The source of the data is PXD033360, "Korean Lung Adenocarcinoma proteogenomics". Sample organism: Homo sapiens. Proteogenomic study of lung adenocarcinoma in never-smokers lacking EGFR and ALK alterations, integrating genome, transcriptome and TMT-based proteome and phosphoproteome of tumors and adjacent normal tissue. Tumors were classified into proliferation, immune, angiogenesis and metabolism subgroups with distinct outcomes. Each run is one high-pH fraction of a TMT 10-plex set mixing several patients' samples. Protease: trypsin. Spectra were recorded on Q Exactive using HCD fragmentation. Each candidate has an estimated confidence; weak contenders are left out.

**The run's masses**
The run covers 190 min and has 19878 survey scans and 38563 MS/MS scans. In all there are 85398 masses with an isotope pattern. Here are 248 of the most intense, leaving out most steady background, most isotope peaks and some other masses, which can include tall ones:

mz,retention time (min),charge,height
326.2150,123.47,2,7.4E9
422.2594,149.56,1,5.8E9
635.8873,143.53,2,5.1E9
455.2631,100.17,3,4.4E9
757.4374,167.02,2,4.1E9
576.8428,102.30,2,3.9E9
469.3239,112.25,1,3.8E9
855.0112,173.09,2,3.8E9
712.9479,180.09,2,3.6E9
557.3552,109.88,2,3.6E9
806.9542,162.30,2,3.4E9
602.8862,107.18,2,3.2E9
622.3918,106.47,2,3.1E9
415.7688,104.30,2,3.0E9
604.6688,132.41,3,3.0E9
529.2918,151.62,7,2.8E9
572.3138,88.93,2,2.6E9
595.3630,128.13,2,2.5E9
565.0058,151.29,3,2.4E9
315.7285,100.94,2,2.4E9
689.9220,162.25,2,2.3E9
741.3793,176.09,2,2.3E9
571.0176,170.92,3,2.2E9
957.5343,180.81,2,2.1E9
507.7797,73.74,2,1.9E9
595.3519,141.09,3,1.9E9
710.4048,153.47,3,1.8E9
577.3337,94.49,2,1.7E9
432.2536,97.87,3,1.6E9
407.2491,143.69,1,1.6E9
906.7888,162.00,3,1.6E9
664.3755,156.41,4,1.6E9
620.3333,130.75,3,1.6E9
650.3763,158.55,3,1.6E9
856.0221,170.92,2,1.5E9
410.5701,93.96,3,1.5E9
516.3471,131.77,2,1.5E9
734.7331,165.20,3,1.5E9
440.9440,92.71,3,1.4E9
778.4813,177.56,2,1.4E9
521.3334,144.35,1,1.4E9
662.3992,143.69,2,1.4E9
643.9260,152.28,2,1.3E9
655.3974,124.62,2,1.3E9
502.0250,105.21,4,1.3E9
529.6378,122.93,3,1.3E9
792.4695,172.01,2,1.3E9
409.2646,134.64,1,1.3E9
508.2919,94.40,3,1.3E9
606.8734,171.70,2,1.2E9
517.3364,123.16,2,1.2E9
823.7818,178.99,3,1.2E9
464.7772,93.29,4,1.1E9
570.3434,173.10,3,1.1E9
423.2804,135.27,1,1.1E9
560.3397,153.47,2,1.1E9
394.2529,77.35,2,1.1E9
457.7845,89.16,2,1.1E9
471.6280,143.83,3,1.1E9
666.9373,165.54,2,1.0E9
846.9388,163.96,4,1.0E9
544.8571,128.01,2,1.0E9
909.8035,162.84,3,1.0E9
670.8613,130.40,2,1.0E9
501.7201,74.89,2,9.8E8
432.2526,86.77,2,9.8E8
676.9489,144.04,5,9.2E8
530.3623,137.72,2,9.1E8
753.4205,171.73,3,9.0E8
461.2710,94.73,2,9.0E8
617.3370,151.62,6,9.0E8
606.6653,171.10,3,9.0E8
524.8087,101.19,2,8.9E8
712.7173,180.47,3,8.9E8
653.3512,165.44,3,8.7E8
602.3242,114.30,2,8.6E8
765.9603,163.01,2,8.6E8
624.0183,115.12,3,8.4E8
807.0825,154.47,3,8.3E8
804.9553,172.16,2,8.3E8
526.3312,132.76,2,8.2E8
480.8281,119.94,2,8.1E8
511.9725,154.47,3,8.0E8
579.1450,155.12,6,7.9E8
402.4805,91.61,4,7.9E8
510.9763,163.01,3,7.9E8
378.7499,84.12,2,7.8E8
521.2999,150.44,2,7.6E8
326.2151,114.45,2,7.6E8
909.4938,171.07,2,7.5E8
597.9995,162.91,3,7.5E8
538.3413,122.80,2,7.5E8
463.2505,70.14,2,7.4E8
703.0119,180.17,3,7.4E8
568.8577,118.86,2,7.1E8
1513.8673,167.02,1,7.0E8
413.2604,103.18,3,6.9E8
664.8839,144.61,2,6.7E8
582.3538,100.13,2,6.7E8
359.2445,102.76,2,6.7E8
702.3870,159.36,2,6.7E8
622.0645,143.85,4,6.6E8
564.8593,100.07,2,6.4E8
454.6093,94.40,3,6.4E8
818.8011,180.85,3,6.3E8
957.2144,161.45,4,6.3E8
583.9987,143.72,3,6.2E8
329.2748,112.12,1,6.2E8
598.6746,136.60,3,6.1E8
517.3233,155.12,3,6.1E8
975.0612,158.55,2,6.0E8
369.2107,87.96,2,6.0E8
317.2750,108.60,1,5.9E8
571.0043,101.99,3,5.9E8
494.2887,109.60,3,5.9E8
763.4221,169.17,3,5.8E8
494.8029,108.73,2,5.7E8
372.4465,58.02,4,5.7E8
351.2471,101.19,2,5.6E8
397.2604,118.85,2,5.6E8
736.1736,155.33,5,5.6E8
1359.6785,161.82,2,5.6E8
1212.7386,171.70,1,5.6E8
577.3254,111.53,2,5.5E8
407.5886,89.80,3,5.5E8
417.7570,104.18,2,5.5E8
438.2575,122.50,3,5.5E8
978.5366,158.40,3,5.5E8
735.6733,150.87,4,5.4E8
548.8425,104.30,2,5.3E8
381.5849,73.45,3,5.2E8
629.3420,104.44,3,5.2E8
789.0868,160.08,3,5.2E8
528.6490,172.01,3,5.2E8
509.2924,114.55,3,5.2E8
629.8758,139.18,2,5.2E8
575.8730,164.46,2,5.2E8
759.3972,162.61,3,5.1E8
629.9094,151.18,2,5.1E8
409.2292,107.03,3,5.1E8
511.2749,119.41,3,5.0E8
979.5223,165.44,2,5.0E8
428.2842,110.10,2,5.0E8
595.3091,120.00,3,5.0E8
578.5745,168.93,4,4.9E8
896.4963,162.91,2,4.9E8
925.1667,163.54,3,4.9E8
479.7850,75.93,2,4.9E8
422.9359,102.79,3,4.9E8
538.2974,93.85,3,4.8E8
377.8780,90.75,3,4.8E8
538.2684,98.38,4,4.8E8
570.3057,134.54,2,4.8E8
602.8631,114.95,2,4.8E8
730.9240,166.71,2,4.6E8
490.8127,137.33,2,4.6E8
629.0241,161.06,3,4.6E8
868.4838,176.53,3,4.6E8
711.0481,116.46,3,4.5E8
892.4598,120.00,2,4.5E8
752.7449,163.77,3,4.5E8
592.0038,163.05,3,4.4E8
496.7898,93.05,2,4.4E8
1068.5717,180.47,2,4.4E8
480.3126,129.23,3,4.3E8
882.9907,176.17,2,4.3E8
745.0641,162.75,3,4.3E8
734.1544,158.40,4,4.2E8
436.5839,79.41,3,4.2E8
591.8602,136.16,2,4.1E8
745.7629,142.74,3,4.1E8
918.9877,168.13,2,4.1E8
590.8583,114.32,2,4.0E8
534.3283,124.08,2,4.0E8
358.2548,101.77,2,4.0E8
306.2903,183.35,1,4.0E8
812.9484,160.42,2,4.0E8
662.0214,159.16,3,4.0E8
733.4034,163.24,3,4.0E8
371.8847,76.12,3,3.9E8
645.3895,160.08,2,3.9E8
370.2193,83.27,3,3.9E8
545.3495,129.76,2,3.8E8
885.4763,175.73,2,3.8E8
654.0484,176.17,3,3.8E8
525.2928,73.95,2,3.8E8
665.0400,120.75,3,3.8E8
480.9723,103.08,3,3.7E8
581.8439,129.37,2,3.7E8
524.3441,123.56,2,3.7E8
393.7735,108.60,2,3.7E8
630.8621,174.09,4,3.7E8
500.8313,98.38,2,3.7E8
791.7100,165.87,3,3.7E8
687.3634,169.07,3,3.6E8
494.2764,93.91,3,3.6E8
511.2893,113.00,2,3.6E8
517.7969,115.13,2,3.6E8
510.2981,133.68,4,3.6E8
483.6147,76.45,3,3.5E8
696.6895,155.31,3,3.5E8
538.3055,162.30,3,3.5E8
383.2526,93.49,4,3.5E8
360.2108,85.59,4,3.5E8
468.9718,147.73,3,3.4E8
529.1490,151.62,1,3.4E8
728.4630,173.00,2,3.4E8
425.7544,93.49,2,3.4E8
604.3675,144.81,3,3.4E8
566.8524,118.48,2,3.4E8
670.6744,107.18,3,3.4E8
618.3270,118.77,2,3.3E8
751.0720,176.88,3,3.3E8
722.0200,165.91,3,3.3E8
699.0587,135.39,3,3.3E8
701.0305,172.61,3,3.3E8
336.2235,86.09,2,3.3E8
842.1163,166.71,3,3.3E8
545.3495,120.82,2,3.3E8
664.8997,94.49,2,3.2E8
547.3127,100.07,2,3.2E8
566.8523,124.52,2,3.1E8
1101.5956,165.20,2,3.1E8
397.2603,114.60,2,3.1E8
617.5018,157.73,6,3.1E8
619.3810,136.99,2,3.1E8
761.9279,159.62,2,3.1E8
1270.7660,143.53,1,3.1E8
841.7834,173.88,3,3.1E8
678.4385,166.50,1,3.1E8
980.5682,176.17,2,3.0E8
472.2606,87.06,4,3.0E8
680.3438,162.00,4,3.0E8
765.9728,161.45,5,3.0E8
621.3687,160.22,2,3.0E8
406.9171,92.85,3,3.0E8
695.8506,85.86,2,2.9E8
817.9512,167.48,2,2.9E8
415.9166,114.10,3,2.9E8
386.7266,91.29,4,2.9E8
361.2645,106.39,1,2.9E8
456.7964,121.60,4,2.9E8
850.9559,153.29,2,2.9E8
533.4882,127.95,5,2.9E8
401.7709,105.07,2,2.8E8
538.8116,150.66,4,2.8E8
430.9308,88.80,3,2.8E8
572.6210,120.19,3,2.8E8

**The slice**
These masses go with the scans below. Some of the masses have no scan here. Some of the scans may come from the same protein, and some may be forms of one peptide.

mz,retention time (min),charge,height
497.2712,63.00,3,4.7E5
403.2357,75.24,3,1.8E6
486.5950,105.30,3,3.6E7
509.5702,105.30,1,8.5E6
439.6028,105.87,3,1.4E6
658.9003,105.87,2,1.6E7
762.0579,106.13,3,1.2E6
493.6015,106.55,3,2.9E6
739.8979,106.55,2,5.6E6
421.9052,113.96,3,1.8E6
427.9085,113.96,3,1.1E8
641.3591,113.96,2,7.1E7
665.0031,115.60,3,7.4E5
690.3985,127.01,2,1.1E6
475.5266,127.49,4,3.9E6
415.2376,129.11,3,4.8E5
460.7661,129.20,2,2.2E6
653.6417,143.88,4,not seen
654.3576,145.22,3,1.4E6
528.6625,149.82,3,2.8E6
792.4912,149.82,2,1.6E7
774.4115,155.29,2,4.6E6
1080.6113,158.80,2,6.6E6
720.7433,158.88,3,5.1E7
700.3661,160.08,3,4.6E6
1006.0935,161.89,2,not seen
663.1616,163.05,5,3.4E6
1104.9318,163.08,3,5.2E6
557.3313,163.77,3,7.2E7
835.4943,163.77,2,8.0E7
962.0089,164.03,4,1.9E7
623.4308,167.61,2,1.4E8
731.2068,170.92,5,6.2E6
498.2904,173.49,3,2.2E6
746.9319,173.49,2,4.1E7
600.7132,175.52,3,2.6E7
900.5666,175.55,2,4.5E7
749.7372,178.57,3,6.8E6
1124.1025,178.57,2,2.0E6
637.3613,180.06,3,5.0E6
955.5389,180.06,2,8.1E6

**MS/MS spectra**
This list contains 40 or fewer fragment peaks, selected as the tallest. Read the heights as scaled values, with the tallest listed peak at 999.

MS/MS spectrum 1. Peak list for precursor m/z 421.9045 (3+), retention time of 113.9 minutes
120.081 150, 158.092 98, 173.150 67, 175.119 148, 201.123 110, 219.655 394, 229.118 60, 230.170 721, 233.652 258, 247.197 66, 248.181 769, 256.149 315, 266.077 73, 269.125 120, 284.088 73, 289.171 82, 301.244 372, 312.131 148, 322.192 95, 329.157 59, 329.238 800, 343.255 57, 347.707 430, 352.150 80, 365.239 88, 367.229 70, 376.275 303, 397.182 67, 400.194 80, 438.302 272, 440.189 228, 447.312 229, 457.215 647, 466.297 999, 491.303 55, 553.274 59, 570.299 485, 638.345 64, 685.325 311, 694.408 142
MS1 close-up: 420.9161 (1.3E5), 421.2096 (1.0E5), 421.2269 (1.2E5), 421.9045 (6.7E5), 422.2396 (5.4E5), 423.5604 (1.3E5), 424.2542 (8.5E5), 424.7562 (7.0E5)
Ions assigned:
- 175.119: y1
- 329.157: y3
- 400.194: y4
- 457.215: y5
- 570.299: y6
- 685.325: y7
- 329.238: b1
- 466.297: b2
- 233.652: b2++
- 694.408: b4
- 347.707: b4++
- 158.092: y1-NH3
- 312.131: y3-NH3
- 440.189: y5-NH3
- 553.274: y6-NH3
- 301.244: a1
- 438.302: a2
- 201.123: int(ID-CO)
- 229.118: int(ID)
- 230.170: tag ion
Putative peptide: [+229.1629]-VHIDIGAD[-18.0106]GR [good]

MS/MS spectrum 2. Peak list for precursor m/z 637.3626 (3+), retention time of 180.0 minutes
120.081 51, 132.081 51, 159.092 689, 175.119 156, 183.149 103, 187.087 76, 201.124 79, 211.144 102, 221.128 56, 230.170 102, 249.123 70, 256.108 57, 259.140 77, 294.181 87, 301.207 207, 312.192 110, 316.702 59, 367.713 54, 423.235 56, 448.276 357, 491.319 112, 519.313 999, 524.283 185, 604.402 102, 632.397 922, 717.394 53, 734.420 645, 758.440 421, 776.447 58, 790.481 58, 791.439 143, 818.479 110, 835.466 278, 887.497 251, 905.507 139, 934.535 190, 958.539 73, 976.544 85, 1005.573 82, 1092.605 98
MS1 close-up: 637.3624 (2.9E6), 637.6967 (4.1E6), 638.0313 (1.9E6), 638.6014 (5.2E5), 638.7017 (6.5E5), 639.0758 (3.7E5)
Ions assigned:
- 175.119: y1
- 423.235: y3
- 524.283: y4
- 734.420: y6
- 367.713: y6++
- 835.466: y7
- 934.535: y8
- 1005.573: y9
- 1092.605: y10
- 301.207: b1
- 448.276: b2
- 519.313: b3
- 632.397: b4
- 818.479: b5
- 905.507: b6
- 976.544: b7
- 259.140: y2-NH3
- 717.394: y6-NH3
- 887.497: b6-H2O
- 958.539: b7-H2O
- 491.319: a3
- 604.402: a4
- 790.481: a5
- 183.149: int(PL-CO)
- 201.124: int(VT)
- 211.144: int(PL)
- 221.128: int(TF-CO)
- 249.123: int(TF)
- 294.181: int(TPL-H2O)
- 312.192: int(TPL)
- 120.081: Imm-F
- 159.092: Imm-W
- 230.170: tag ion
Putative peptide: [+229.1629]-AFALWSAVTPLTFTR [firm]

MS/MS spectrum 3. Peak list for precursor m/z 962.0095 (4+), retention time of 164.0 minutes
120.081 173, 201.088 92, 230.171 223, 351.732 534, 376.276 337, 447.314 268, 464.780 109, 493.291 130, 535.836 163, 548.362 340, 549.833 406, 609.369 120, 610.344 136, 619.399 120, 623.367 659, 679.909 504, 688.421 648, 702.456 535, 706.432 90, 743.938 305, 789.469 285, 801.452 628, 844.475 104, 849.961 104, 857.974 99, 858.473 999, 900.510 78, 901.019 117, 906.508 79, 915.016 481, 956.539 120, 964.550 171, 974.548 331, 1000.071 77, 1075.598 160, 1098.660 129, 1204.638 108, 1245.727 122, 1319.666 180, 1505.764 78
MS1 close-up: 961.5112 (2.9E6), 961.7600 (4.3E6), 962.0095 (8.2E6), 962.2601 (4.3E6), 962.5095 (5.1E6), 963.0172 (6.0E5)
Ions assigned:
- 376.276: y1
- 447.314: y2
- 548.362: y3
- 619.399: y4
- 706.432: y5
- 702.456: b2
- 351.732: b2++
- 464.780: b4++
- 493.291: b5++
- 1098.660: b6
- 549.833: b6++
- 1245.727: b7
- 623.367: b7++
- 679.909: b8++
- 743.938: b9++
- 801.452: b10++
- 858.473: b11++
- 915.016: b12++
- 964.550: b13++
- 1000.071: b14++
- 688.421: y5-H2O
- 789.469: y6-CH4SO
- 974.548: y8-CH4SO
- 1075.598: y9-CH4SO
- 1204.638: y10-CH4SO
- 1319.666: y11-CH4SO
- 1505.764: y13-CH4SO
- 849.961: b11-NH3++
- 906.508: b12-NH3++
- 201.088: int(AE)
- 120.081: Imm-F
- 230.171: tag ion
Putative peptide: [+229.1629]-K[+229.1629]DPEGLFLQDNIVAEFSVDETGQM[+15.9949]SATAK[+229.1629] picked at isotope +1 [good]

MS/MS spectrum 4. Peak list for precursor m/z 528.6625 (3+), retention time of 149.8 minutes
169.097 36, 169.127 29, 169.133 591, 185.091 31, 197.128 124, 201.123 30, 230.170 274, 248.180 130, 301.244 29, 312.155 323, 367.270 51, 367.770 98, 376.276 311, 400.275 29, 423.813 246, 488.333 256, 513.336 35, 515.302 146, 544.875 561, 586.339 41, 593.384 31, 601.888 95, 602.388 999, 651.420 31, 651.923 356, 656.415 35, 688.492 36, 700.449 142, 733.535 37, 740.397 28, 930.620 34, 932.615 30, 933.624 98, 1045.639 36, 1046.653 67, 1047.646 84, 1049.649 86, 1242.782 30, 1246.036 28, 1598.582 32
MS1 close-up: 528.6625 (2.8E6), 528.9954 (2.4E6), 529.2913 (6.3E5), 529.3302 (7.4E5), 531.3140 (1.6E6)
Ions assigned:
- 376.276: y1
- 733.535: y2
- 367.270: y2++
- 423.813: y3++
- 488.333: y4++
- 544.875: y5++
- 602.388: y6++
- 651.923: y7++
- 700.449: y8++
- 185.091: b2
- 593.384: y6-H2O++
- 169.097: int(AP)
- 169.133: int(PV-CO)
- 197.128: int(PV)
- 312.155: int(PVD)
- 230.170: tag ion
Putative peptide: [+42.0106]-AAPVDLELK[+229.1629]K[+229.1629] [firm]

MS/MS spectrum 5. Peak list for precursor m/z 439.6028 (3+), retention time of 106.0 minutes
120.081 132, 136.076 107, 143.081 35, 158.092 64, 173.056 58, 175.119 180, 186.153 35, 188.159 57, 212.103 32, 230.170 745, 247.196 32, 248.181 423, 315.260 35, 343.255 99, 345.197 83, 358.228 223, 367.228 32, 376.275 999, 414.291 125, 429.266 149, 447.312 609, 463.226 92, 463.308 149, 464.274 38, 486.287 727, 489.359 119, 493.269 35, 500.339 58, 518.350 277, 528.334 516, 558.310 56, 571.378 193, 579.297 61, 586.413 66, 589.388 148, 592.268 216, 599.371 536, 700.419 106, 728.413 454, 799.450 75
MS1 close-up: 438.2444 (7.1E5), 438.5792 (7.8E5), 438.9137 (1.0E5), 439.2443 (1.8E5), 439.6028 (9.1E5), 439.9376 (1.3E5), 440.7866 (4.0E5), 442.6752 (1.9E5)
Ions assigned:
- 376.275: y1
- 447.312: y2
- 518.350: y3
- 589.388: y4
- 358.228: b1
- 429.266: b2
- 486.287: b3
- 599.371: b4
- 728.413: b5
- 799.450: b6
- 500.339: y3-H2O
- 571.378: y4-H2O
- 700.419: y5-H2O
- 143.081: int(AA)
- 230.170: tag ion
Putative peptide: [+229.1629]-QAGLEAAAK[+229.1629] [firm]

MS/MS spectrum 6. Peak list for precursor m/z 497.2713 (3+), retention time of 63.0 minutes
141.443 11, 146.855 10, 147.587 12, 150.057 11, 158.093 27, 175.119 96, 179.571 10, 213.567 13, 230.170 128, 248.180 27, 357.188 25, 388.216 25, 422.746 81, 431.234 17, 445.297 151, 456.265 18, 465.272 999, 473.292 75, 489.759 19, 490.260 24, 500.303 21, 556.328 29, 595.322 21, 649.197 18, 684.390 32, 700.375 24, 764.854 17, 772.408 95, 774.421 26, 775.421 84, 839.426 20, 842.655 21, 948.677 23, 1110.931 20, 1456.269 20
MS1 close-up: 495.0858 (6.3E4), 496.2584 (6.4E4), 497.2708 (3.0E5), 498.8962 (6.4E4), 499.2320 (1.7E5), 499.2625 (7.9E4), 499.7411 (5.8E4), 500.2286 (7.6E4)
Ions assigned: -
Putative peptide: not identified

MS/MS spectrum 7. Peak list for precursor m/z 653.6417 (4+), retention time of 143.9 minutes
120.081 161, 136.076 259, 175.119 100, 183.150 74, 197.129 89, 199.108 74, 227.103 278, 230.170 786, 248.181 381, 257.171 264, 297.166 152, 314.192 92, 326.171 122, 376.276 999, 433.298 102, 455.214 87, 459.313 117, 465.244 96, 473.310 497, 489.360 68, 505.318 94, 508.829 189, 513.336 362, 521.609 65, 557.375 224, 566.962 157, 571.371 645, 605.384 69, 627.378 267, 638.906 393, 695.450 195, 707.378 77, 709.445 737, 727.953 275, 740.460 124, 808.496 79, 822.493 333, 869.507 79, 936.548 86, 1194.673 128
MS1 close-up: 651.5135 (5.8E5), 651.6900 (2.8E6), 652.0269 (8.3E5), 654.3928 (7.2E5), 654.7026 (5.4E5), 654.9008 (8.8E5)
Ions assigned:
- 376.276: y1
- 513.336: y2
- 257.171: y2++
- 627.378: y3
- 314.192: y3++
- 740.460: y4
- 869.507: y5
- 1194.673: y8
- 473.310: b5++
- 571.371: b7++
- 709.445: b9++
- 822.493: b11++
- 936.548: b13++
- 459.313: a3
- 197.129: int(PV)
- 199.108: int(PE-CO)
- 227.103: int(PE)
- 326.171: int(PEV)
- 455.214: int(PEVE)
- 136.076: Imm-Y
- 230.170: tag ion
Putative peptide: [+229.1629]-GISTK[+229.1629]PVYIPEVELNHK[+229.1629] [firm]

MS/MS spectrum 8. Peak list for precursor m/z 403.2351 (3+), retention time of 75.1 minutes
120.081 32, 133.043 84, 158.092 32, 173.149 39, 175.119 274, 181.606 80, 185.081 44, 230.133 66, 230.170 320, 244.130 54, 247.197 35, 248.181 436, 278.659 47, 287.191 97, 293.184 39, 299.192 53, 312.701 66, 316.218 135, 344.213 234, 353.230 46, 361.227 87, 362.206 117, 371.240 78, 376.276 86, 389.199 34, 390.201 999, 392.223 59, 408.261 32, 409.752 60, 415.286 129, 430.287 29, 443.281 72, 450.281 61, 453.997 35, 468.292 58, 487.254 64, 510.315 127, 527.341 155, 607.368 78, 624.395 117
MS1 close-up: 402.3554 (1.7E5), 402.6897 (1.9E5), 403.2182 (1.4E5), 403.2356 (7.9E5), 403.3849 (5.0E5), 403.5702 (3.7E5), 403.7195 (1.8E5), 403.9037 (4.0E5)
Ions assigned:
- 175.119: y1
- 430.287: y3
- 527.341: y4
- 624.395: y5
- 312.701: y5++
- 361.227: y6++
- 409.752: y7++
- 390.201: b1
- 487.254: b2
- 158.092: y1-NH3
- 510.315: y4-NH3
- 607.368: y5-NH3
- 362.206: a1
- 353.230: int(PVR)
- 450.281: int(PPVR)
- 133.043: Imm-C(cam)
- 230.170: tag ion
Putative peptide: [+229.1629]-C[+57.0215]PPPPVRR [firm]

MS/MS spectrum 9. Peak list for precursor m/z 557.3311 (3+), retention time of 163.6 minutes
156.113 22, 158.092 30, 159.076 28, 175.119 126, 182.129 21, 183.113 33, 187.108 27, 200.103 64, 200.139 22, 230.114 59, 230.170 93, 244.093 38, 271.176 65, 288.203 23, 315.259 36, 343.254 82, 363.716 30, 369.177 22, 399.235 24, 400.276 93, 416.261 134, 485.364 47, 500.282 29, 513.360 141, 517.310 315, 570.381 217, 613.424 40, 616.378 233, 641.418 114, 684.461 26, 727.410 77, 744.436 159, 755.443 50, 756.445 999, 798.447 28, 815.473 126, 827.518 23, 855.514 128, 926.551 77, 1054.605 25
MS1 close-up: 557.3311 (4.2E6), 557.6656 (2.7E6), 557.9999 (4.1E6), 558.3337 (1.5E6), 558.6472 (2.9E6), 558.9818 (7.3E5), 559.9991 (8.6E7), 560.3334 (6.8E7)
Ions assigned:
- 175.119: y1
- 288.203: y2
- 416.261: y4
- 517.310: y5
- 616.378: y6
- 744.436: y7
- 815.473: y8
- 343.254: b1
- 400.276: b2
- 513.360: b3
- 570.381: b4
- 641.418: b5
- 756.445: b6
- 855.514: b7
- 926.551: b8
- 1054.605: b9
- 158.092: y1-NH3
- 271.176: y2-NH3
- 399.235: y4-NH3
- 500.282: y5-NH3
- 727.410: y7-NH3
- 363.716: y7-H2O++
- 798.447: y8-NH3
- 315.259: a1
- 485.364: a3
- 613.424: a5
- 827.518: a7
- 159.076: int(TG)
- 200.103: int(AQ)
- 230.114: int(TGA)
- 244.093: int(GAD)
- 230.170: tag ion
Putative peptide: [+229.1629]-LGLGADVAQVTGALR [firm]

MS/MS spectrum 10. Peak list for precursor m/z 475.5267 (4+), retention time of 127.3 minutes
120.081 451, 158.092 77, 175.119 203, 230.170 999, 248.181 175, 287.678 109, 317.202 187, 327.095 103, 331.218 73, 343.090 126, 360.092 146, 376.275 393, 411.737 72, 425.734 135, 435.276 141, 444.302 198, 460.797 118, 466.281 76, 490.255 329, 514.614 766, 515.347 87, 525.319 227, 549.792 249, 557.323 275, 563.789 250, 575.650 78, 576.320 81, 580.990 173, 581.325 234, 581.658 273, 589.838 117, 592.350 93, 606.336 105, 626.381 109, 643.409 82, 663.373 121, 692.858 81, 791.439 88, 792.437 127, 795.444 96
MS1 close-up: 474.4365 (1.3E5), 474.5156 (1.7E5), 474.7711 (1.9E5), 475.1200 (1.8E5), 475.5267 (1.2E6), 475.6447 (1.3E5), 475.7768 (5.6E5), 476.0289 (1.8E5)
Ions assigned:
- 376.275: y1
- 460.797: y5++
- 525.319: y6++
- 589.838: y7++
- 663.373: y8++
- 317.202: b1
- 287.678: b3++
- 425.734: b5++
- 490.255: b6++
- 563.789: b7++
- 515.347: y2-NH3
- 643.409: y3-NH3
- 581.325: y7-NH3++
- 557.323: b3-NH3
- 120.081: Imm-F
- 230.170: tag ion
Putative peptide: [+229.1629]-STRFEEFLQRK[+229.1629] [firm]

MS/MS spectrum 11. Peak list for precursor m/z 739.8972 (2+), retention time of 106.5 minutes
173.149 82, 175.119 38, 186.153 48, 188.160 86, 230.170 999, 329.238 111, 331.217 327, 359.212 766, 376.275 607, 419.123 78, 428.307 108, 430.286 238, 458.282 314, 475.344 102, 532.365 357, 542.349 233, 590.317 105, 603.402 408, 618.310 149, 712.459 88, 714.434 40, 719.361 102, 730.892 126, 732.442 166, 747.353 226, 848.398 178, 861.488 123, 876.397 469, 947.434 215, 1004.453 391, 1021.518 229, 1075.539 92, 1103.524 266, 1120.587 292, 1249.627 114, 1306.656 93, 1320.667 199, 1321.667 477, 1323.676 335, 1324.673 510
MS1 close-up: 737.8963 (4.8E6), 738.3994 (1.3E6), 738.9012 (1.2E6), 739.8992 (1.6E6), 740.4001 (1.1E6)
Ions assigned:
- 376.275: y1
- 475.344: y2
- 532.365: y3
- 603.402: y4
- 732.442: y5
- 861.488: y6
- 1021.518: y7
- 1120.587: y8
- 359.212: b1
- 458.282: b2
- 618.310: b3
- 747.353: b4
- 876.397: b5
- 947.434: b6
- 1004.453: b7
- 1103.524: b8
- 714.434: y5-H2O
- 331.217: a1
- 430.286: a2
- 590.317: a3
- 719.361: a4
- 848.398: a5
- 730.892: prec-H2O++
- 419.123: int(C[+57.0215]EE)
- 230.170: tag ion
Putative peptide: [+229.1629]-EVC[+57.0215]EEAGVK[+229.1629] [firm]

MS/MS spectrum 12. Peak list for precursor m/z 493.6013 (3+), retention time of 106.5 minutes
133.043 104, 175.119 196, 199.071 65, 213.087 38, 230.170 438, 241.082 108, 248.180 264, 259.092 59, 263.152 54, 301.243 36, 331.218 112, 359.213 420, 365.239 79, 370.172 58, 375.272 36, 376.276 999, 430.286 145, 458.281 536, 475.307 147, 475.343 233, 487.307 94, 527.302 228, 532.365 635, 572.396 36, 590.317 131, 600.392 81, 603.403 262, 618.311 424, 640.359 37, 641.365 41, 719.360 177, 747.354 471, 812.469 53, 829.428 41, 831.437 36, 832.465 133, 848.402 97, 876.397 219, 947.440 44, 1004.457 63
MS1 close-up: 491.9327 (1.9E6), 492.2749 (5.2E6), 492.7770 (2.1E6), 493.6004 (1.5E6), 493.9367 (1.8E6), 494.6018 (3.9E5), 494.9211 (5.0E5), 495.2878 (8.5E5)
The same neutral mass as scan 11, in a different charge state and at about the same time. Shared peaks include scan 11's b4, b5, b6, b7, y1, y2, y3 and y4.
Ions assigned:
- 376.276: y1
- 475.343: y2
- 532.365: y3
- 603.403: y4
- 359.213: b1
- 458.281: b2
- 618.311: b3
- 747.354: b4
- 876.397: b5
- 947.440: b6
- 1004.457: b7
- 331.218: a1
- 430.286: a2
- 590.317: a3
- 719.360: a4
- 848.402: a5
- 241.082: int(EE-H2O)
- 259.092: int(EE)
- 133.043: Imm-C(cam)
- 230.170: tag ion
Putative peptide: [+229.1629]-EVC[+57.0215]EEAGVK[+229.1629] [firm]

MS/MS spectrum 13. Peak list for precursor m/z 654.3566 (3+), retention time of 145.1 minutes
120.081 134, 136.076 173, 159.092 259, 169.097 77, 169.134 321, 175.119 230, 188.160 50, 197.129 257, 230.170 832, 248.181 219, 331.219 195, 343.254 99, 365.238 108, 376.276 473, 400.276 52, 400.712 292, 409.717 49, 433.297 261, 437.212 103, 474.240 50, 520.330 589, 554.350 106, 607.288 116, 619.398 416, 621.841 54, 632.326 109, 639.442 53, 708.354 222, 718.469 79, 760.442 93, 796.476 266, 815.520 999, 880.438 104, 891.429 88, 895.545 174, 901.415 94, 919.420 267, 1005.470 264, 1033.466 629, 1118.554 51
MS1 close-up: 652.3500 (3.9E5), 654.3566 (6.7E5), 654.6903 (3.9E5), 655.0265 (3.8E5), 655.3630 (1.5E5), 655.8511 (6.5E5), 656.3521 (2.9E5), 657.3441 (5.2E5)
Ions assigned:
- 175.119: y1
- 708.354: y7
- 880.438: y9
- 343.254: b1
- 400.276: b2
- 554.350: b4
- 796.476: b6
- 895.545: b7
- 159.092: Imm-W
- 230.170: tag ion
Putative peptide: [+229.1629]-LGPGLEVWATPGHGGQR [firm]

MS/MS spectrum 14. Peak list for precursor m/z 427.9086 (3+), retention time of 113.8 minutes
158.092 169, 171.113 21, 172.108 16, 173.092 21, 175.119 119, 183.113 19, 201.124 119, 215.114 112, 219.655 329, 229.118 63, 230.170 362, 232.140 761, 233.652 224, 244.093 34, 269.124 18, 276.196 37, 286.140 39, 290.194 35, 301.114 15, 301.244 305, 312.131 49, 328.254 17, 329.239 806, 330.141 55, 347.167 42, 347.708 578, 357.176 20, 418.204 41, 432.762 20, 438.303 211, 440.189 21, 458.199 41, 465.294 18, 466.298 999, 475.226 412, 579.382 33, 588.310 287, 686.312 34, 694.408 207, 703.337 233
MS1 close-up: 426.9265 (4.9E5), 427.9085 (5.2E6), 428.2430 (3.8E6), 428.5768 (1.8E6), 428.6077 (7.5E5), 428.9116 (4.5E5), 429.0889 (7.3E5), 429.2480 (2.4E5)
Relative to scan 1, this peptide measures about 18.01 Da heavier. The peaks in common include scan 1's b1, b2, b2++, b4, b4++ and y1. Shifted by that mass: scan 1's y3 to 347.167, y4 to 418.204, y5 to 475.226, y6 to 588.310, y7 to 703.337.
Ions assigned:
- 175.119: y1
- 232.140: y2
- 347.167: y3
- 418.204: y4
- 475.226: y5
- 588.310: y6
- 703.337: y7
- 329.239: b1
- 466.298: b2
- 233.652: b2++
- 579.382: b3
- 290.194: b3++
- 694.408: b4
- 347.708: b4++
- 432.762: b6++
- 158.092: y1-NH3
- 215.114: y2-NH3
- 330.141: y3-NH3
- 458.199: y5-NH3
- 686.312: y7-NH3
- 301.244: a1
- 438.303: a2
- 171.113: int(IG)
- 201.124: int(ID-CO)
- 229.118: int(ID)
- 244.093: int(GAD)
- 286.140: int(DIG)
- 301.114: int(GADG)
- 357.176: int(DIGA)
- 230.170: tag ion
Putative peptide: [+229.1629]-VHIDIGADGR [firm]

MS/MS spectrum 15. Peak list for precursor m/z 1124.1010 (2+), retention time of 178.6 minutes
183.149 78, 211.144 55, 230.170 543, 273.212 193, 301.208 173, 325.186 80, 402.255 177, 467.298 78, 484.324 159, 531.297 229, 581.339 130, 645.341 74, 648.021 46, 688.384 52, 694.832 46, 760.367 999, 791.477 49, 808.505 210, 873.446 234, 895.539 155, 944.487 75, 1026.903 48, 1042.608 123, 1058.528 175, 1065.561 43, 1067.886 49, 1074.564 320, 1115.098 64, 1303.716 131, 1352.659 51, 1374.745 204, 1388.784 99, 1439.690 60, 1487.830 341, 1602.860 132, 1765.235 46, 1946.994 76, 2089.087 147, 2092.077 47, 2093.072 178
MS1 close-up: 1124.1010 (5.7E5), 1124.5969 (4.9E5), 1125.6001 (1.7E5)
Ions assigned:
- 484.324: y4
- 808.505: y7
- 895.539: y8
- 1042.608: y9
- 1303.716: y11
- 1374.745: y12
- 1487.830: y13
- 1602.860: y14
- 1946.994: y17
- 301.208: b1
- 402.255: b2
- 531.297: b3
- 645.341: b4
- 760.367: b5
- 873.446: b6
- 944.487: b7
- 1058.528: b8
- 1352.659: b10
- 1439.690: b11
- 1065.561: b17++
- 467.298: y4-NH3
- 581.339: y5-NH3
- 791.477: y7-NH3
- 273.212: a1
- 1115.098: prec-H2O++
- 183.149: int(PL-CO)
- 211.144: int(PL)
- 325.186: int(PLN)
- 230.170: tag ion
Putative peptide: [+229.1629]-ATENDIANFFSPLNPIRV [firm]

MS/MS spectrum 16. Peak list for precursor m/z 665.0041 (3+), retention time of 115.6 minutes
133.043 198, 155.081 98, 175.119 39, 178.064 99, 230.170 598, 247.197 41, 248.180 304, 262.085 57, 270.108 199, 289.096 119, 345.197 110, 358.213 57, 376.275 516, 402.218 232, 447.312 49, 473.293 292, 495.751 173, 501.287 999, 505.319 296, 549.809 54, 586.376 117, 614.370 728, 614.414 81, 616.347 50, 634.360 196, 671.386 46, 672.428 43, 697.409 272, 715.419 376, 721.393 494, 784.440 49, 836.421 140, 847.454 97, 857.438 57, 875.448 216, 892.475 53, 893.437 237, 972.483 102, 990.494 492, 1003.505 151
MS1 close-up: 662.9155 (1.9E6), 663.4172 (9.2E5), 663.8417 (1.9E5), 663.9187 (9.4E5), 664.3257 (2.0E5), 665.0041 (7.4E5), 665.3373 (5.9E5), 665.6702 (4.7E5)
Ions assigned:
- 376.275: y1
- 505.319: y2
- 634.360: y3
- 721.393: y4
- 836.421: y5
- 893.437: y6
- 990.494: y7
- 495.751: y7++
- 345.197: b1
- 402.218: b2
- 501.287: b3
- 614.370: b4
- 715.419: b5
- 875.448: b6
- 1003.505: b7
- 616.347: y3-H2O
- 972.483: y7-H2O
- 697.409: b5-H2O
- 857.438: b6-H2O
- 473.293: a3
- 586.376: a4
- 847.454: a6
- 155.081: int(PG)
- 262.085: int(TC[+57.0215])
- 270.108: int(PGD)
- 289.096: int(C[+57.0215]Q)
- 133.043: Imm-C(cam)
- 230.170: tag ion
Putative peptide: [+229.1629]-DGVITC[+57.0215]QPGDSEEK[+229.1629] [firm]

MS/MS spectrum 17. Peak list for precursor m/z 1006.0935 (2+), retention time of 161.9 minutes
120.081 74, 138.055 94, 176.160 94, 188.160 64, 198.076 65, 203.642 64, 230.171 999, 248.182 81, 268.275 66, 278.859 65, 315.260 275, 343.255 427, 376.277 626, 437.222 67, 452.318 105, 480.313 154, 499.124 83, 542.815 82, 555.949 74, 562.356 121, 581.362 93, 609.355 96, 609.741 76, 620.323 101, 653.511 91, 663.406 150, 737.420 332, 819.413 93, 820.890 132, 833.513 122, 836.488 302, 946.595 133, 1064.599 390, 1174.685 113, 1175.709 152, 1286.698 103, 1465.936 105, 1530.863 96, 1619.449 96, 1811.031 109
Ions assigned:
- 376.277: y1
- 562.356: y2
- 663.406: y3
- 833.513: y5
- 946.595: y6
- 1530.863: y11
- 343.255: b1
- 480.313: b2
- 609.355: b3
- 737.420: b4
- 836.488: b5
- 1064.599: b7
- 315.260: a1
- 452.318: a2
- 581.362: a3
- 230.171: tag ion
Putative peptide: [+229.1629]-LHEQVLDLGLTWK[+229.1629] picked at isotope +1 [firm]

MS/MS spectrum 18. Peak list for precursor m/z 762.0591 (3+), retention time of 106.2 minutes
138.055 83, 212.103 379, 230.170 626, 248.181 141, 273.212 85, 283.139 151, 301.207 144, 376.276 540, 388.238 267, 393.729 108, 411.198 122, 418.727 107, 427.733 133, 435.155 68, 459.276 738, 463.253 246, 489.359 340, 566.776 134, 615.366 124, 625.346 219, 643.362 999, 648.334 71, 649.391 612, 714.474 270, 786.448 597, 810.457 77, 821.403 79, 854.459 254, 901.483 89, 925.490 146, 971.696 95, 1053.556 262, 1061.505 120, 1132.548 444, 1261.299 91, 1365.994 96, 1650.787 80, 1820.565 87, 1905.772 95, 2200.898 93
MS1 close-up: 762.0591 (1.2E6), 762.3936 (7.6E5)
Ions assigned:
- 376.276: y1
- 489.359: y2
- 649.391: y3
- 786.448: y4
- 393.729: y4++
- 901.483: y5
- 1061.505: y6
- 1132.548: y7
- 566.776: y7++
- 821.403: y12++
- 301.207: b1
- 388.238: b2
- 459.276: b3
- 643.362: b5
- 854.459: b7
- 925.490: b8
- 1053.556: b9
- 625.346: b5-H2O
- 273.212: a1
- 615.366: a5
- 212.103: int(PN)
- 283.139: int(PNA)
- 411.198: int(PNAQ)
- 230.170: tag ion
Putative peptide: [+229.1629]-ASAPSPNAQVAC[+57.0215]DHC[+57.0215]LK[+229.1629] [firm]

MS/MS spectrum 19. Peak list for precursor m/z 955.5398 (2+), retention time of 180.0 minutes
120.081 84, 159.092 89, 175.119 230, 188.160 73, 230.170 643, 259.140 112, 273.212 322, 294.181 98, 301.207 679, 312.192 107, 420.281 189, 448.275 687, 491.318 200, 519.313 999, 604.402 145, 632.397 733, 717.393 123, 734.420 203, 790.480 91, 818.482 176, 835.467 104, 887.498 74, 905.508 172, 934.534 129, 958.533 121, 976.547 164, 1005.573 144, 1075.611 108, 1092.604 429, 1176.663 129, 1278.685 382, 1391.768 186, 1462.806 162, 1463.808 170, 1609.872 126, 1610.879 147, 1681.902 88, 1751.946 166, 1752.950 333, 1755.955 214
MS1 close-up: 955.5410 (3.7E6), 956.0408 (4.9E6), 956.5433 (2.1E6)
Same neutral mass as scan 2, in a different charge state and at about the same time. The peaks in common include scan 2's b6, b7, y1, y6, y7, y8, y9 and y10.
Ions assigned:
- 175.119: y1
- 734.420: y6
- 835.467: y7
- 934.534: y8
- 1005.573: y9
- 1092.604: y10
- 1278.685: y11
- 1391.768: y12
- 1462.806: y13
- 1609.872: y14
- 301.207: b1
- 448.275: b2
- 519.313: b3
- 632.397: b4
- 818.482: b5
- 905.508: b6
- 976.547: b7
- 1075.611: b8
- 1176.663: b9
- 259.140: y2-NH3
- 717.393: y6-NH3
- 887.498: b6-H2O
- 958.533: b7-H2O
- 273.212: a1
- 420.281: a2
- 491.318: a3
- 604.402: a4
- 790.480: a5
- 294.181: int(TPL-H2O)
- 312.192: int(TPL)
- 120.081: Imm-F
- 159.092: Imm-W
- 230.170: tag ion
- 1463.808: y13 13C
- 1610.879: y14 13C
Putative peptide: [+229.1629]-AFALWSAVTPLTFTR [firm]

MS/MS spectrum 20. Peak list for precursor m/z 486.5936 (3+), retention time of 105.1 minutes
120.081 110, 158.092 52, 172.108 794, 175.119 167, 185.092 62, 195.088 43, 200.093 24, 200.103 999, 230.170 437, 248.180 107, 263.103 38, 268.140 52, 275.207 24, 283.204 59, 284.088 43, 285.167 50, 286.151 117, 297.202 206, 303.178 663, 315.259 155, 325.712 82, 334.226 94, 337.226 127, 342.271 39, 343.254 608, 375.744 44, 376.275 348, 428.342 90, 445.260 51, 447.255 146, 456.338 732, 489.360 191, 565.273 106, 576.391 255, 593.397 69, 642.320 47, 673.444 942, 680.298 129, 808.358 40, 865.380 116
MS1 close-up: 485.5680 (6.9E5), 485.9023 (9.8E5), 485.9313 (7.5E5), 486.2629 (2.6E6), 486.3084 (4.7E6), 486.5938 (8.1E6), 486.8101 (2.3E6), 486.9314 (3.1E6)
Ions assigned:
- 175.119: y1
- 303.178: y2
- 565.273: y4
- 680.298: y5
- 808.358: y6
- 865.380: y7
- 343.254: b1
- 456.338: b2
- 593.397: b3
- 297.202: b3++
- 325.712: b4++
- 447.255: b6++
- 158.092: y1-NH3
- 285.167: y2-H2O
- 286.151: y2-NH3
- 315.259: a1
- 428.342: a2
- 195.088: int(HG)
- 263.103: int(DF)
- 120.081: Imm-F
- 230.170: tag ion
Putative peptide: [+229.1629]-IIHGQDFDQR [firm]

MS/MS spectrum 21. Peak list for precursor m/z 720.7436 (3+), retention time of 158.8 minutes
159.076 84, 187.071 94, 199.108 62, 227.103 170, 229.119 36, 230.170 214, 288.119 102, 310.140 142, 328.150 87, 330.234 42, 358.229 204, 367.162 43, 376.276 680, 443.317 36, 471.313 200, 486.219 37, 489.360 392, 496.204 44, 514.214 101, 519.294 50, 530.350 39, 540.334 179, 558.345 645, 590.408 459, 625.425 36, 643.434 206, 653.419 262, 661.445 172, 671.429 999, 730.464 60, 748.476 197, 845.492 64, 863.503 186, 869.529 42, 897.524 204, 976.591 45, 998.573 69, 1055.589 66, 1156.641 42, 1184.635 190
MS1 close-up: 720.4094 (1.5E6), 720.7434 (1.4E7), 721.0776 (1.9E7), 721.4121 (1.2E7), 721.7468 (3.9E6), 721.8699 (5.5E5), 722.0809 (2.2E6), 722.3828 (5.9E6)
Ions assigned:
- 376.276: y1
- 489.360: y2
- 590.408: y3
- 661.445: y4
- 748.476: y5
- 863.503: y6
- 976.591: y7
- 358.229: b1
- 471.313: b2
- 558.345: b3
- 671.429: b4
- 897.524: b6
- 998.573: b7
- 1055.589: b8
- 1184.635: b9
- 643.434: y4-H2O
- 730.464: y5-H2O
- 845.492: y6-H2O
- 540.334: b3-H2O
- 653.419: b4-H2O
- 330.234: a1
- 443.317: a2
- 530.350: a3
- 869.529: a6
- 1156.641: a9
- 159.076: int(TG)
- 187.071: int(GE)
- 199.108: int(PE-CO)
- 227.103: int(PE)
- 229.119: int(LD)
- 288.119: int(ETG)
- 310.140: int(PET-H2O)
- 328.150: int(PET)
- 514.214: int(PETGE)
- 230.170: tag ion
Putative peptide: [+229.1629]-QLSLPETGELDSATLK[+229.1629] [firm]

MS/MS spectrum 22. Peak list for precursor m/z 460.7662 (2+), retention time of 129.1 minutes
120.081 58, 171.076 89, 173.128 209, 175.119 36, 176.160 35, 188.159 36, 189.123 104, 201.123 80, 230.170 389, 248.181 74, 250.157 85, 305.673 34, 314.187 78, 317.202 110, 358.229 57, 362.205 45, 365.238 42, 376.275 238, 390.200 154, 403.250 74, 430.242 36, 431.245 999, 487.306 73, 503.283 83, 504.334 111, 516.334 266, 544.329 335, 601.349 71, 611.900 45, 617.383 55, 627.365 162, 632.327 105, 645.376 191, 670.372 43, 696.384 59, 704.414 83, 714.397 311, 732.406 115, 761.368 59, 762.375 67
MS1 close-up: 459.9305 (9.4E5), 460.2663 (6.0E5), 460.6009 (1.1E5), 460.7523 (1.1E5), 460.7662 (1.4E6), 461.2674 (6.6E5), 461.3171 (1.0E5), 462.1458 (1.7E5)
Ions assigned:
- 189.123: y2
- 317.202: b1
- 431.245: b2
- 544.329: b3
- 645.376: b4
- 732.406: b5
- 627.365: b4-H2O
- 714.397: b5-H2O
- 403.250: a2
- 516.334: a3
- 617.383: a4
- 704.414: a5
- 173.128: int(SL-CO)
- 201.123: int(SL)
- 230.170: tag ion
Putative peptide: [+229.1629]-SNITSLG [tentative]; else [+229.1629]-SNLTSLG [tentative]
The I/L forms fit the peaks equally well.

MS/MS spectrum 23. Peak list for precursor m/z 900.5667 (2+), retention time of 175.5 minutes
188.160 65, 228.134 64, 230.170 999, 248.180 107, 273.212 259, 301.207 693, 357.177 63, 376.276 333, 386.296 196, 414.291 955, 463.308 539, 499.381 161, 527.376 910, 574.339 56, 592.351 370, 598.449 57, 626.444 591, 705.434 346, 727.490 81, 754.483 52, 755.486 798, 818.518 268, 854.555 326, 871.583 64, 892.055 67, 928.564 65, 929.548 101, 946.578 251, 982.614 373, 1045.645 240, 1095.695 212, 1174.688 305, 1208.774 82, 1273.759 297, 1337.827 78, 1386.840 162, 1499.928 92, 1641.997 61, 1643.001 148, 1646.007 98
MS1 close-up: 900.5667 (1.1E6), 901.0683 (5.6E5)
Ions assigned:
- 376.276: y1
- 463.308: y2
- 592.351: y3
- 705.434: y4
- 818.518: y5
- 946.578: y6
- 1045.645: y7
- 1174.688: y8
- 1273.759: y9
- 1386.840: y10
- 1499.928: y11
- 301.207: b1
- 414.291: b2
- 527.376: b3
- 626.444: b4
- 755.486: b5
- 854.555: b6
- 982.614: b7
- 1095.695: b8
- 1208.774: b9
- 1337.827: b10
- 574.339: y3-H2O
- 928.564: y6-H2O
- 929.548: y6-NH3
- 273.212: a1
- 386.296: a2
- 499.381: a3
- 598.449: a4
- 727.490: a5
- 892.055: prec-NH3++
- 228.134: int(VQ)
- 357.177: int(EVQ)
- 230.170: tag ion
Putative peptide: [+229.1629]-ALLVEVQLLESK[+229.1629] [firm]

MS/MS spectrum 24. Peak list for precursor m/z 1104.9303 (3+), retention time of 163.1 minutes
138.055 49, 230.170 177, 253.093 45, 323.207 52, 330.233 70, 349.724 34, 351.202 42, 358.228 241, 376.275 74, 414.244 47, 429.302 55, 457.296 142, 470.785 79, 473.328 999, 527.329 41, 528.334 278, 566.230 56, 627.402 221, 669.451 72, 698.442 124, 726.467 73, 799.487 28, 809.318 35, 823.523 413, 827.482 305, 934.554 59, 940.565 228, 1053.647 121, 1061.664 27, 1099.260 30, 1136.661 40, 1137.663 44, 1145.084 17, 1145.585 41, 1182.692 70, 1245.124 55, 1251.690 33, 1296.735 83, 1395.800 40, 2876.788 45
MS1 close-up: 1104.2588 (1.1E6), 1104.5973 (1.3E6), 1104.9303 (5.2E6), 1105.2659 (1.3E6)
Ions assigned:
- 376.275: y1
- 473.328: y2
- 669.451: y4
- 726.467: y5
- 823.523: y6
- 1136.661: y10
- 1251.690: y11
- 358.228: b1
- 457.296: b2
- 528.334: b3
- 627.402: b4
- 698.442: b5
- 827.482: b6
- 940.565: b7
- 1053.647: b8
- 1182.692: b9
- 1296.735: b10
- 1395.800: b11
- 1145.585: b20++
- 1245.124: b22++
- 934.554: y7-NH3
- 330.233: a1
- 429.302: a2
- 799.487: a6
- 253.093: int(HD)
- 351.202: int(PGPV)
- 230.170: tag ion
- 1137.663: y10 13C
Putative peptide: [+229.1629]-QVAVAELLENVGQVN[+0.9840]EHDGGAQPGPVPK[+229.1629] picked at isotope +1 [tentative]; else [+229.1629]-QVAVAELLENVGQVNEHDGGAQPGPVPK[+229.1629] picked at isotope +2 [speculative]; else [+229.1629]-QVAVAELLENVGQ[+0.9840]VNEHDGGAQPGPVPK[+229.1629] picked at isotope +1 [speculative]
The 1 Da shift has two readings: isotope or deamidation.

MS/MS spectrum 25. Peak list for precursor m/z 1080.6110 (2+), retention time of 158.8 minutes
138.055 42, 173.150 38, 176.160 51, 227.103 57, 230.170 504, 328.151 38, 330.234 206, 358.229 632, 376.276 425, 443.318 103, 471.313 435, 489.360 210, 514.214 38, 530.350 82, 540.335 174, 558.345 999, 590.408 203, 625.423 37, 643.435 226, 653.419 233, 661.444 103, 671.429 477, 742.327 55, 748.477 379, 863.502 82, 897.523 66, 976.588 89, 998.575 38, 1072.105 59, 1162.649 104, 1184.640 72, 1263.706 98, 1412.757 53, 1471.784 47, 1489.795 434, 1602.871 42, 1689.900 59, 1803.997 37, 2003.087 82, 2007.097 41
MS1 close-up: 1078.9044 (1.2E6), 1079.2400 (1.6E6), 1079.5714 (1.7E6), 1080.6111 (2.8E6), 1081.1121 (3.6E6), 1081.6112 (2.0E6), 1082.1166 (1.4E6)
The same neutral mass as scan 21, in a different charge state and at about the same time. The peaks in common include that scan's b9, y1, y2, y3, y4, y5, y6 and y7.
Ions assigned:
- 376.276: y1
- 489.360: y2
- 590.408: y3
- 661.444: y4
- 748.477: y5
- 863.502: y6
- 976.588: y7
- 1162.649: y9
- 1263.706: y10
- 1489.795: y12
- 1602.871: y13
- 1689.900: y14
- 358.229: b1
- 471.313: b2
- 558.345: b3
- 671.429: b4
- 897.523: b6
- 998.575: b7
- 1184.640: b9
- 1412.757: b11
- 643.435: y4-H2O
- 1471.784: y12-H2O
- 540.335: b3-H2O
- 653.419: b4-H2O
- 330.234: a1
- 443.318: a2
- 530.350: a3
- 1072.105: prec-NH3++
- 227.103: int(PE)
- 328.151: int(PET)
- 514.214: int(PETGE)
- 230.170: tag ion
Putative peptide: [+229.1629]-QLSLPETGELDSATLK[+229.1629] [firm]

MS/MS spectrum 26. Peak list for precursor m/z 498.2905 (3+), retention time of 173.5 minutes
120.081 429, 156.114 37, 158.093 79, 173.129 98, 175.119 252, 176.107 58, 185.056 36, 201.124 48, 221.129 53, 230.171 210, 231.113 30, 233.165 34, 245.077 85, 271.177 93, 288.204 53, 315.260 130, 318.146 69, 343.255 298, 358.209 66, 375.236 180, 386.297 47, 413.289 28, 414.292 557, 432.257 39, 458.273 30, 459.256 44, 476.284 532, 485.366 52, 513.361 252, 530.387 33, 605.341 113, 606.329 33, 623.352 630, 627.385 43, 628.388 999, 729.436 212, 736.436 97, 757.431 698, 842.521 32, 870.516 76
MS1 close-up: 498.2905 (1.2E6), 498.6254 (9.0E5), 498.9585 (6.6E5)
Ions assigned:
- 175.119: y1
- 288.204: y2
- 375.236: y3
- 476.284: y4
- 623.352: y5
- 736.436: y6
- 343.255: b1
- 414.292: b2
- 513.361: b3
- 628.388: b4
- 757.431: b5
- 870.516: b6
- 158.093: y1-NH3
- 271.177: y2-NH3
- 358.209: y3-NH3
- 458.273: y4-H2O
- 459.256: y4-NH3
- 605.341: y5-H2O
- 606.329: y5-NH3
- 315.260: a1
- 386.297: a2
- 485.366: a3
- 729.436: a5
- 842.521: a6
- 173.129: int(SL-CO)
- 201.124: int(SL)
- 245.077: int(DE)
- 120.081: Imm-F
- 230.171: tag ion
Putative peptide: [+229.1629]-IAVDELFTSLR [firm]

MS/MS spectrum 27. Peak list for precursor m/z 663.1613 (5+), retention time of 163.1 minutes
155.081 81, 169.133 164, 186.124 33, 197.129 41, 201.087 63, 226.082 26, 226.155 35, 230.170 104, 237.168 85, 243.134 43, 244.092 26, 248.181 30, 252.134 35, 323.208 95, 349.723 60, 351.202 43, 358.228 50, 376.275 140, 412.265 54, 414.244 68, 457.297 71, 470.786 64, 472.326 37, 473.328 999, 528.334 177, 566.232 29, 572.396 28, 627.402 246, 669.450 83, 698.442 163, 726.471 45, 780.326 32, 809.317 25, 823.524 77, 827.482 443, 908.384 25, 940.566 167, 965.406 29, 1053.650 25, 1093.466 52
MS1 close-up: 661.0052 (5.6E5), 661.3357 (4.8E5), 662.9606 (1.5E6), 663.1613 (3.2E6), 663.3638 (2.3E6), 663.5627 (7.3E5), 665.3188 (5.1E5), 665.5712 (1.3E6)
Ions assigned:
- 376.275: y1
- 473.328: y2
- 237.168: y2++
- 572.396: y3
- 669.450: y4
- 726.471: y5
- 823.524: y6
- 412.265: y6++
- 358.228: b1
- 457.297: b2
- 528.334: b3
- 627.402: b4
- 698.442: b5
- 827.482: b6
- 940.566: b7
- 1053.650: b8
- 155.081: int(PG)
- 169.133: int(PV-CO)
- 197.129: int(PV)
- 201.087: int(AE)
- 226.082: int(EN-H2O)
- 243.134: int(EL)
- 244.092: int(EN)
- 252.134: int(PGP)
- 351.202: int(PGPV)
- 230.170: tag ion
Putative peptide: [+229.1629]-QVAVAELLENVGQVNEHDGGAQPGPVPK[+229.1629] picked at isotope +1 [good]

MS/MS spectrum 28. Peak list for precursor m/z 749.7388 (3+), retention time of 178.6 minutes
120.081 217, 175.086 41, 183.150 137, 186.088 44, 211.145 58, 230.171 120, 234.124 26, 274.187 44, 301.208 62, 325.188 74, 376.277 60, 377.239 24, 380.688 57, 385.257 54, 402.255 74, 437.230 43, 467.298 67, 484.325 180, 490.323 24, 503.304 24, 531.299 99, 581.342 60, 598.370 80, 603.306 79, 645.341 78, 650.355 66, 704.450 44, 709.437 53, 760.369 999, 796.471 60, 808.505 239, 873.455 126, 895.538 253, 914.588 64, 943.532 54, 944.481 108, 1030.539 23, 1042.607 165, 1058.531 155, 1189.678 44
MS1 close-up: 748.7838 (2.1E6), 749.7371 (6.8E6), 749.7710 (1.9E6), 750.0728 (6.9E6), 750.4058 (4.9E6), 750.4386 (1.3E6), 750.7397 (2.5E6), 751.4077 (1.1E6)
Same neutral mass as scan 15, in a different charge state and at about the same time. Recurring here: scan 15's b5, b6, b7, b8, y4, y7, y8 and y9.
Ions assigned:
- 274.187: y2
- 484.325: y4
- 598.370: y5
- 808.505: y7
- 895.538: y8
- 1042.607: y9
- 1189.678: y10
- 301.208: b1
- 402.255: b2
- 531.299: b3
- 645.341: b4
- 760.369: b5
- 873.455: b6
- 944.481: b7
- 1058.531: b8
- 467.298: y4-NH3
- 581.342: y5-NH3
- 503.304: a3
- 1030.539: a8
- 183.150: int(PL-CO)
- 186.088: int(AN)
- 211.145: int(PL)
- 325.188: int(PLN)
- 120.081: Imm-F
- 230.171: tag ion
Putative peptide: [+229.1629]-ATENDIANFFSPLNPIRV [firm]

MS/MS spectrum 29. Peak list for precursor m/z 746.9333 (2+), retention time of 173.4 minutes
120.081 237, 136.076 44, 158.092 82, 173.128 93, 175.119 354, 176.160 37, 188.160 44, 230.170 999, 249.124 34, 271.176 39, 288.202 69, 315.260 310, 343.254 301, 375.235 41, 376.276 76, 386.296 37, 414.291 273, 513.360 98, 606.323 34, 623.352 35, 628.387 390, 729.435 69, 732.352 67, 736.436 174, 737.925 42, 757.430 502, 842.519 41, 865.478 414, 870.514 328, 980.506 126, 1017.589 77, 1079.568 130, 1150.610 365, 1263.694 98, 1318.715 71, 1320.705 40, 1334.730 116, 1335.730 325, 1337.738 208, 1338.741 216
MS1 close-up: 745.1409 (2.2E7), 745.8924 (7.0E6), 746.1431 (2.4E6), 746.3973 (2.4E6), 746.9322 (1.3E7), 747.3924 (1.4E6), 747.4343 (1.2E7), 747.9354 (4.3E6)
The same neutral mass as scan 26, at another charge and at about the same time. The peaks in common include that scan's b4, b5, b6, y1, y2, y3, y5 and y6.
Ions assigned:
- 175.119: y1
- 288.202: y2
- 375.235: y3
- 623.352: y5
- 736.436: y6
- 865.478: y7
- 980.506: y8
- 1079.568: y9
- 1150.610: y10
- 343.254: b1
- 414.291: b2
- 513.360: b3
- 628.387: b4
- 757.430: b5
- 870.514: b6
- 1017.589: b7
- 158.092: y1-NH3
- 271.176: y2-NH3
- 606.323: y5-NH3
- 315.260: a1
- 386.296: a2
- 729.435: a5
- 842.519: a6
- 737.925: prec-H2O++
- 249.124: int(FT)
- 120.081: Imm-F
- 230.170: tag ion
Putative peptide: [+229.1629]-IAVDELFTSLR [firm]

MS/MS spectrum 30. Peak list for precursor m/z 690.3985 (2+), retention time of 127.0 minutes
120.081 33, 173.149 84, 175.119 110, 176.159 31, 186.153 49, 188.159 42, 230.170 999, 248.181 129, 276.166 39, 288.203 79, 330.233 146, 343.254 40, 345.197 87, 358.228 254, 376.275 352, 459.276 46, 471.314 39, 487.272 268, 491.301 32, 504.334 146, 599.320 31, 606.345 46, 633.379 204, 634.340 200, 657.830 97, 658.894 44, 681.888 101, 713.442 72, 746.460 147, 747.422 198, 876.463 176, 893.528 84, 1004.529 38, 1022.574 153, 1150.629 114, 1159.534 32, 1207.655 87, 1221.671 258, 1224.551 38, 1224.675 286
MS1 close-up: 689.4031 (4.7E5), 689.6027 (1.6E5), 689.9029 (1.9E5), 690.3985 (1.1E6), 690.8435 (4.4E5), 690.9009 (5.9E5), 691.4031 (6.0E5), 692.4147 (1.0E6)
Ions assigned:
- 376.275: y1
- 504.334: y2
- 633.379: y3
- 746.460: y4
- 893.528: y5
- 1022.574: y6
- 358.228: b1
- 487.272: b2
- 634.340: b3
- 747.422: b4
- 876.463: b5
- 1004.529: b6
- 330.233: a1
- 459.276: a2
- 606.345: a3
- 681.888: prec-NH3++
- 120.081: Imm-F
- 230.170: tag ion
Putative peptide: [+229.1629]-QEFLEQK[+229.1629] [firm]

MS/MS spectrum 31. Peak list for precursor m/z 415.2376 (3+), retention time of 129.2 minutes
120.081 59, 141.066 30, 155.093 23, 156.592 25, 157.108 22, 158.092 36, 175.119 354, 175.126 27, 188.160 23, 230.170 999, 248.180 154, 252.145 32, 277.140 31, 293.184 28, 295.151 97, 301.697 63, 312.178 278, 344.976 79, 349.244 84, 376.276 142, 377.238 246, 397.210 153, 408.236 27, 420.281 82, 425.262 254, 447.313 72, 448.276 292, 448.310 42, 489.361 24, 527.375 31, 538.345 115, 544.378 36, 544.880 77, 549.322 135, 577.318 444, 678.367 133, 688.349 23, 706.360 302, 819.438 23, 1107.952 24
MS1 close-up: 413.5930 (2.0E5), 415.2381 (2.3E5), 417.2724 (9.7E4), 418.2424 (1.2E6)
Ions assigned:
- 175.119: y1
- 312.178: y2
- 156.592: y2++
- 425.262: y3
- 538.345: y4
- 377.238: b1
- 448.276: b2
- 577.318: b3
- 706.360: b4
- 819.438: b5
- 157.108: y1-H2O
- 158.092: y1-NH3
- 295.151: y2-NH3
- 408.236: y3-NH3
- 688.349: b4-H2O
- 349.244: a1
- 420.281: a2
- 549.322: a3
- 678.367: a4
- 120.081: Imm-F
- 230.170: tag ion
Putative peptide: [+229.1629]-FAEELIHR [firm]

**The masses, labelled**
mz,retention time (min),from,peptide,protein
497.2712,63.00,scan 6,unknown,-
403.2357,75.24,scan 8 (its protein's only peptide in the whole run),[+229.1629]-C[+57.0215]PPPPVRR,MRPL44 (rests on one peptide)
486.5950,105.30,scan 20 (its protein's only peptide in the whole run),[+229.1629]-IIHGQDFDQR,GNA13 (rests on one peptide)
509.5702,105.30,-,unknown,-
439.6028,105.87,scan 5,[+229.1629]-QAGLEAAAK[+229.1629],TRIM25
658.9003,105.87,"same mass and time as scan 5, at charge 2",[+229.1629]-QAGLEAAAK[+229.1629],TRIM25
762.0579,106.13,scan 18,[+229.1629]-ASAPSPNAQVAC[+57.0215]DHC[+57.0215]LK[+229.1629],TRIM25
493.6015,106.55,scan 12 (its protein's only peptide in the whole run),[+229.1629]-EVC[+57.0215]EEAGVK[+229.1629],NUDT3 (rests on one peptide)
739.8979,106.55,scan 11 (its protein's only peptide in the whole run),[+229.1629]-EVC[+57.0215]EEAGVK[+229.1629],NUDT3 (rests on one peptide)
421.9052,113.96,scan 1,[+229.1629]-VHIDIGAD[-18.0106]GR,HNRNPH3
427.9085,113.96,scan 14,[+229.1629]-VHIDIGADGR,HNRNPH3
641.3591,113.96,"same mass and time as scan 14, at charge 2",[+229.1629]-VHIDIGADGR,HNRNPH3
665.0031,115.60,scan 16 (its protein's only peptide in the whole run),[+229.1629]-DGVITC[+57.0215]QPGDSEEK[+229.1629],FRY (rests on one peptide)
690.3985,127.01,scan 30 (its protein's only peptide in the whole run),[+229.1629]-QEFLEQK[+229.1629],CHMP4A (rests on one peptide)
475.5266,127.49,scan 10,[+229.1629]-STRFEEFLQRK[+229.1629],OGDH
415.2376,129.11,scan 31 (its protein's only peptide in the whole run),[+229.1629]-FAEELIHR,AXIN1 (rests on one peptide)
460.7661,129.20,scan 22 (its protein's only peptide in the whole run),[+229.1629]-SNITSLG (I or L uncertain),CRMP1 (or a close relative) (rests on one peptide)
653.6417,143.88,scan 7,[+229.1629]-GISTK[+229.1629]PVYIPEVELNHK[+229.1629],TRIM25
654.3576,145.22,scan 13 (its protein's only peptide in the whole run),[+229.1629]-LGPGLEVWATPGHGGQR,MBLAC1 (rests on one peptide)
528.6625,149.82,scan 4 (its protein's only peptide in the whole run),[+42.0106]-AAPVDLELK[+229.1629]K[+229.1629],PFDN1 (rests on one peptide)
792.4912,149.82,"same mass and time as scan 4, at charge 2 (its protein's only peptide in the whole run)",[+42.0106]-AAPVDLELK[+229.1629]K[+229.1629],PFDN1 (rests on one peptide)
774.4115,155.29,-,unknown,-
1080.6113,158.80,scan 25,[+229.1629]-QLSLPETGELDSATLK[+229.1629],MMP9
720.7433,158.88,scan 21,[+229.1629]-QLSLPETGELDSATLK[+229.1629],MMP9
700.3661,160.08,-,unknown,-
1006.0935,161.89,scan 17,[+229.1629]-LHEQVLDLGLTWK[+229.1629] picked at isotope +1,ASCC3
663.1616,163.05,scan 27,[+229.1629]-QVAVAELLENVGQVNEHDGGAQPGPVPK[+229.1629] picked at isotope +1,WFS1
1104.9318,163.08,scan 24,[+229.1629]-QVAVAELLENVGQVN[+0.9840]EHDGGAQPGPVPK[+229.1629] picked at isotope +1 (uncertain),WFS1
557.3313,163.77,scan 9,[+229.1629]-LGLGADVAQVTGALR,MMP9
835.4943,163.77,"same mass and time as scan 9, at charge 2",[+229.1629]-LGLGADVAQVTGALR,MMP9
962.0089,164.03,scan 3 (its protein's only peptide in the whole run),[+229.1629]-K[+229.1629]DPEGLFLQDNIVAEFSVDETGQM[+15.9949]SATAK[+229.1629] picked at isotope +1,RBP4 (rests on one peptide)
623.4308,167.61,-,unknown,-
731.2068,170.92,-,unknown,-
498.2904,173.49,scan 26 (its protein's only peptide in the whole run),[+229.1629]-IAVDELFTSLR,SCFD2 (rests on one peptide)
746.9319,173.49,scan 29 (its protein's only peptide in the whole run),[+229.1629]-IAVDELFTSLR,SCFD2 (rests on one peptide)
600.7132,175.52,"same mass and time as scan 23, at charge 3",[+229.1629]-ALLVEVQLLESK[+229.1629],PSMD11
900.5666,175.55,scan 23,[+229.1629]-ALLVEVQLLESK[+229.1629],PSMD11
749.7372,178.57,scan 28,[+229.1629]-ATENDIANFFSPLNPIRV,HNRNPH3
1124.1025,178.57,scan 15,[+229.1629]-ATENDIANFFSPLNPIRV,HNRNPH3
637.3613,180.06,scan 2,[+229.1629]-AFALWSAVTPLTFTR,MMP9
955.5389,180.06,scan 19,[+229.1629]-AFALWSAVTPLTFTR,MMP9

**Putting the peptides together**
- Scans 1, 14, 15 and 28: 2 peptides of Heterogeneous nuclear ribonucleoprotein H3 (HNRNPH3, P31942). These scans cover residues 206-232 of its 346 residues.
- Scans 2, 9, 19, 21 and 25: 3 peptides of Matrix metalloproteinase-9 (MMP9, P14780). These scans cover residues 77-92, 144-158 and 604-618 of its 707 residues.
- Scans 5, 7 and 18: 3 peptides of E3 ubiquitin/ISG15 ligase TRIM25 (TRIM25, Q14258). These scans cover residues 96-112, 316-332 and 417-425 of its 630 residues.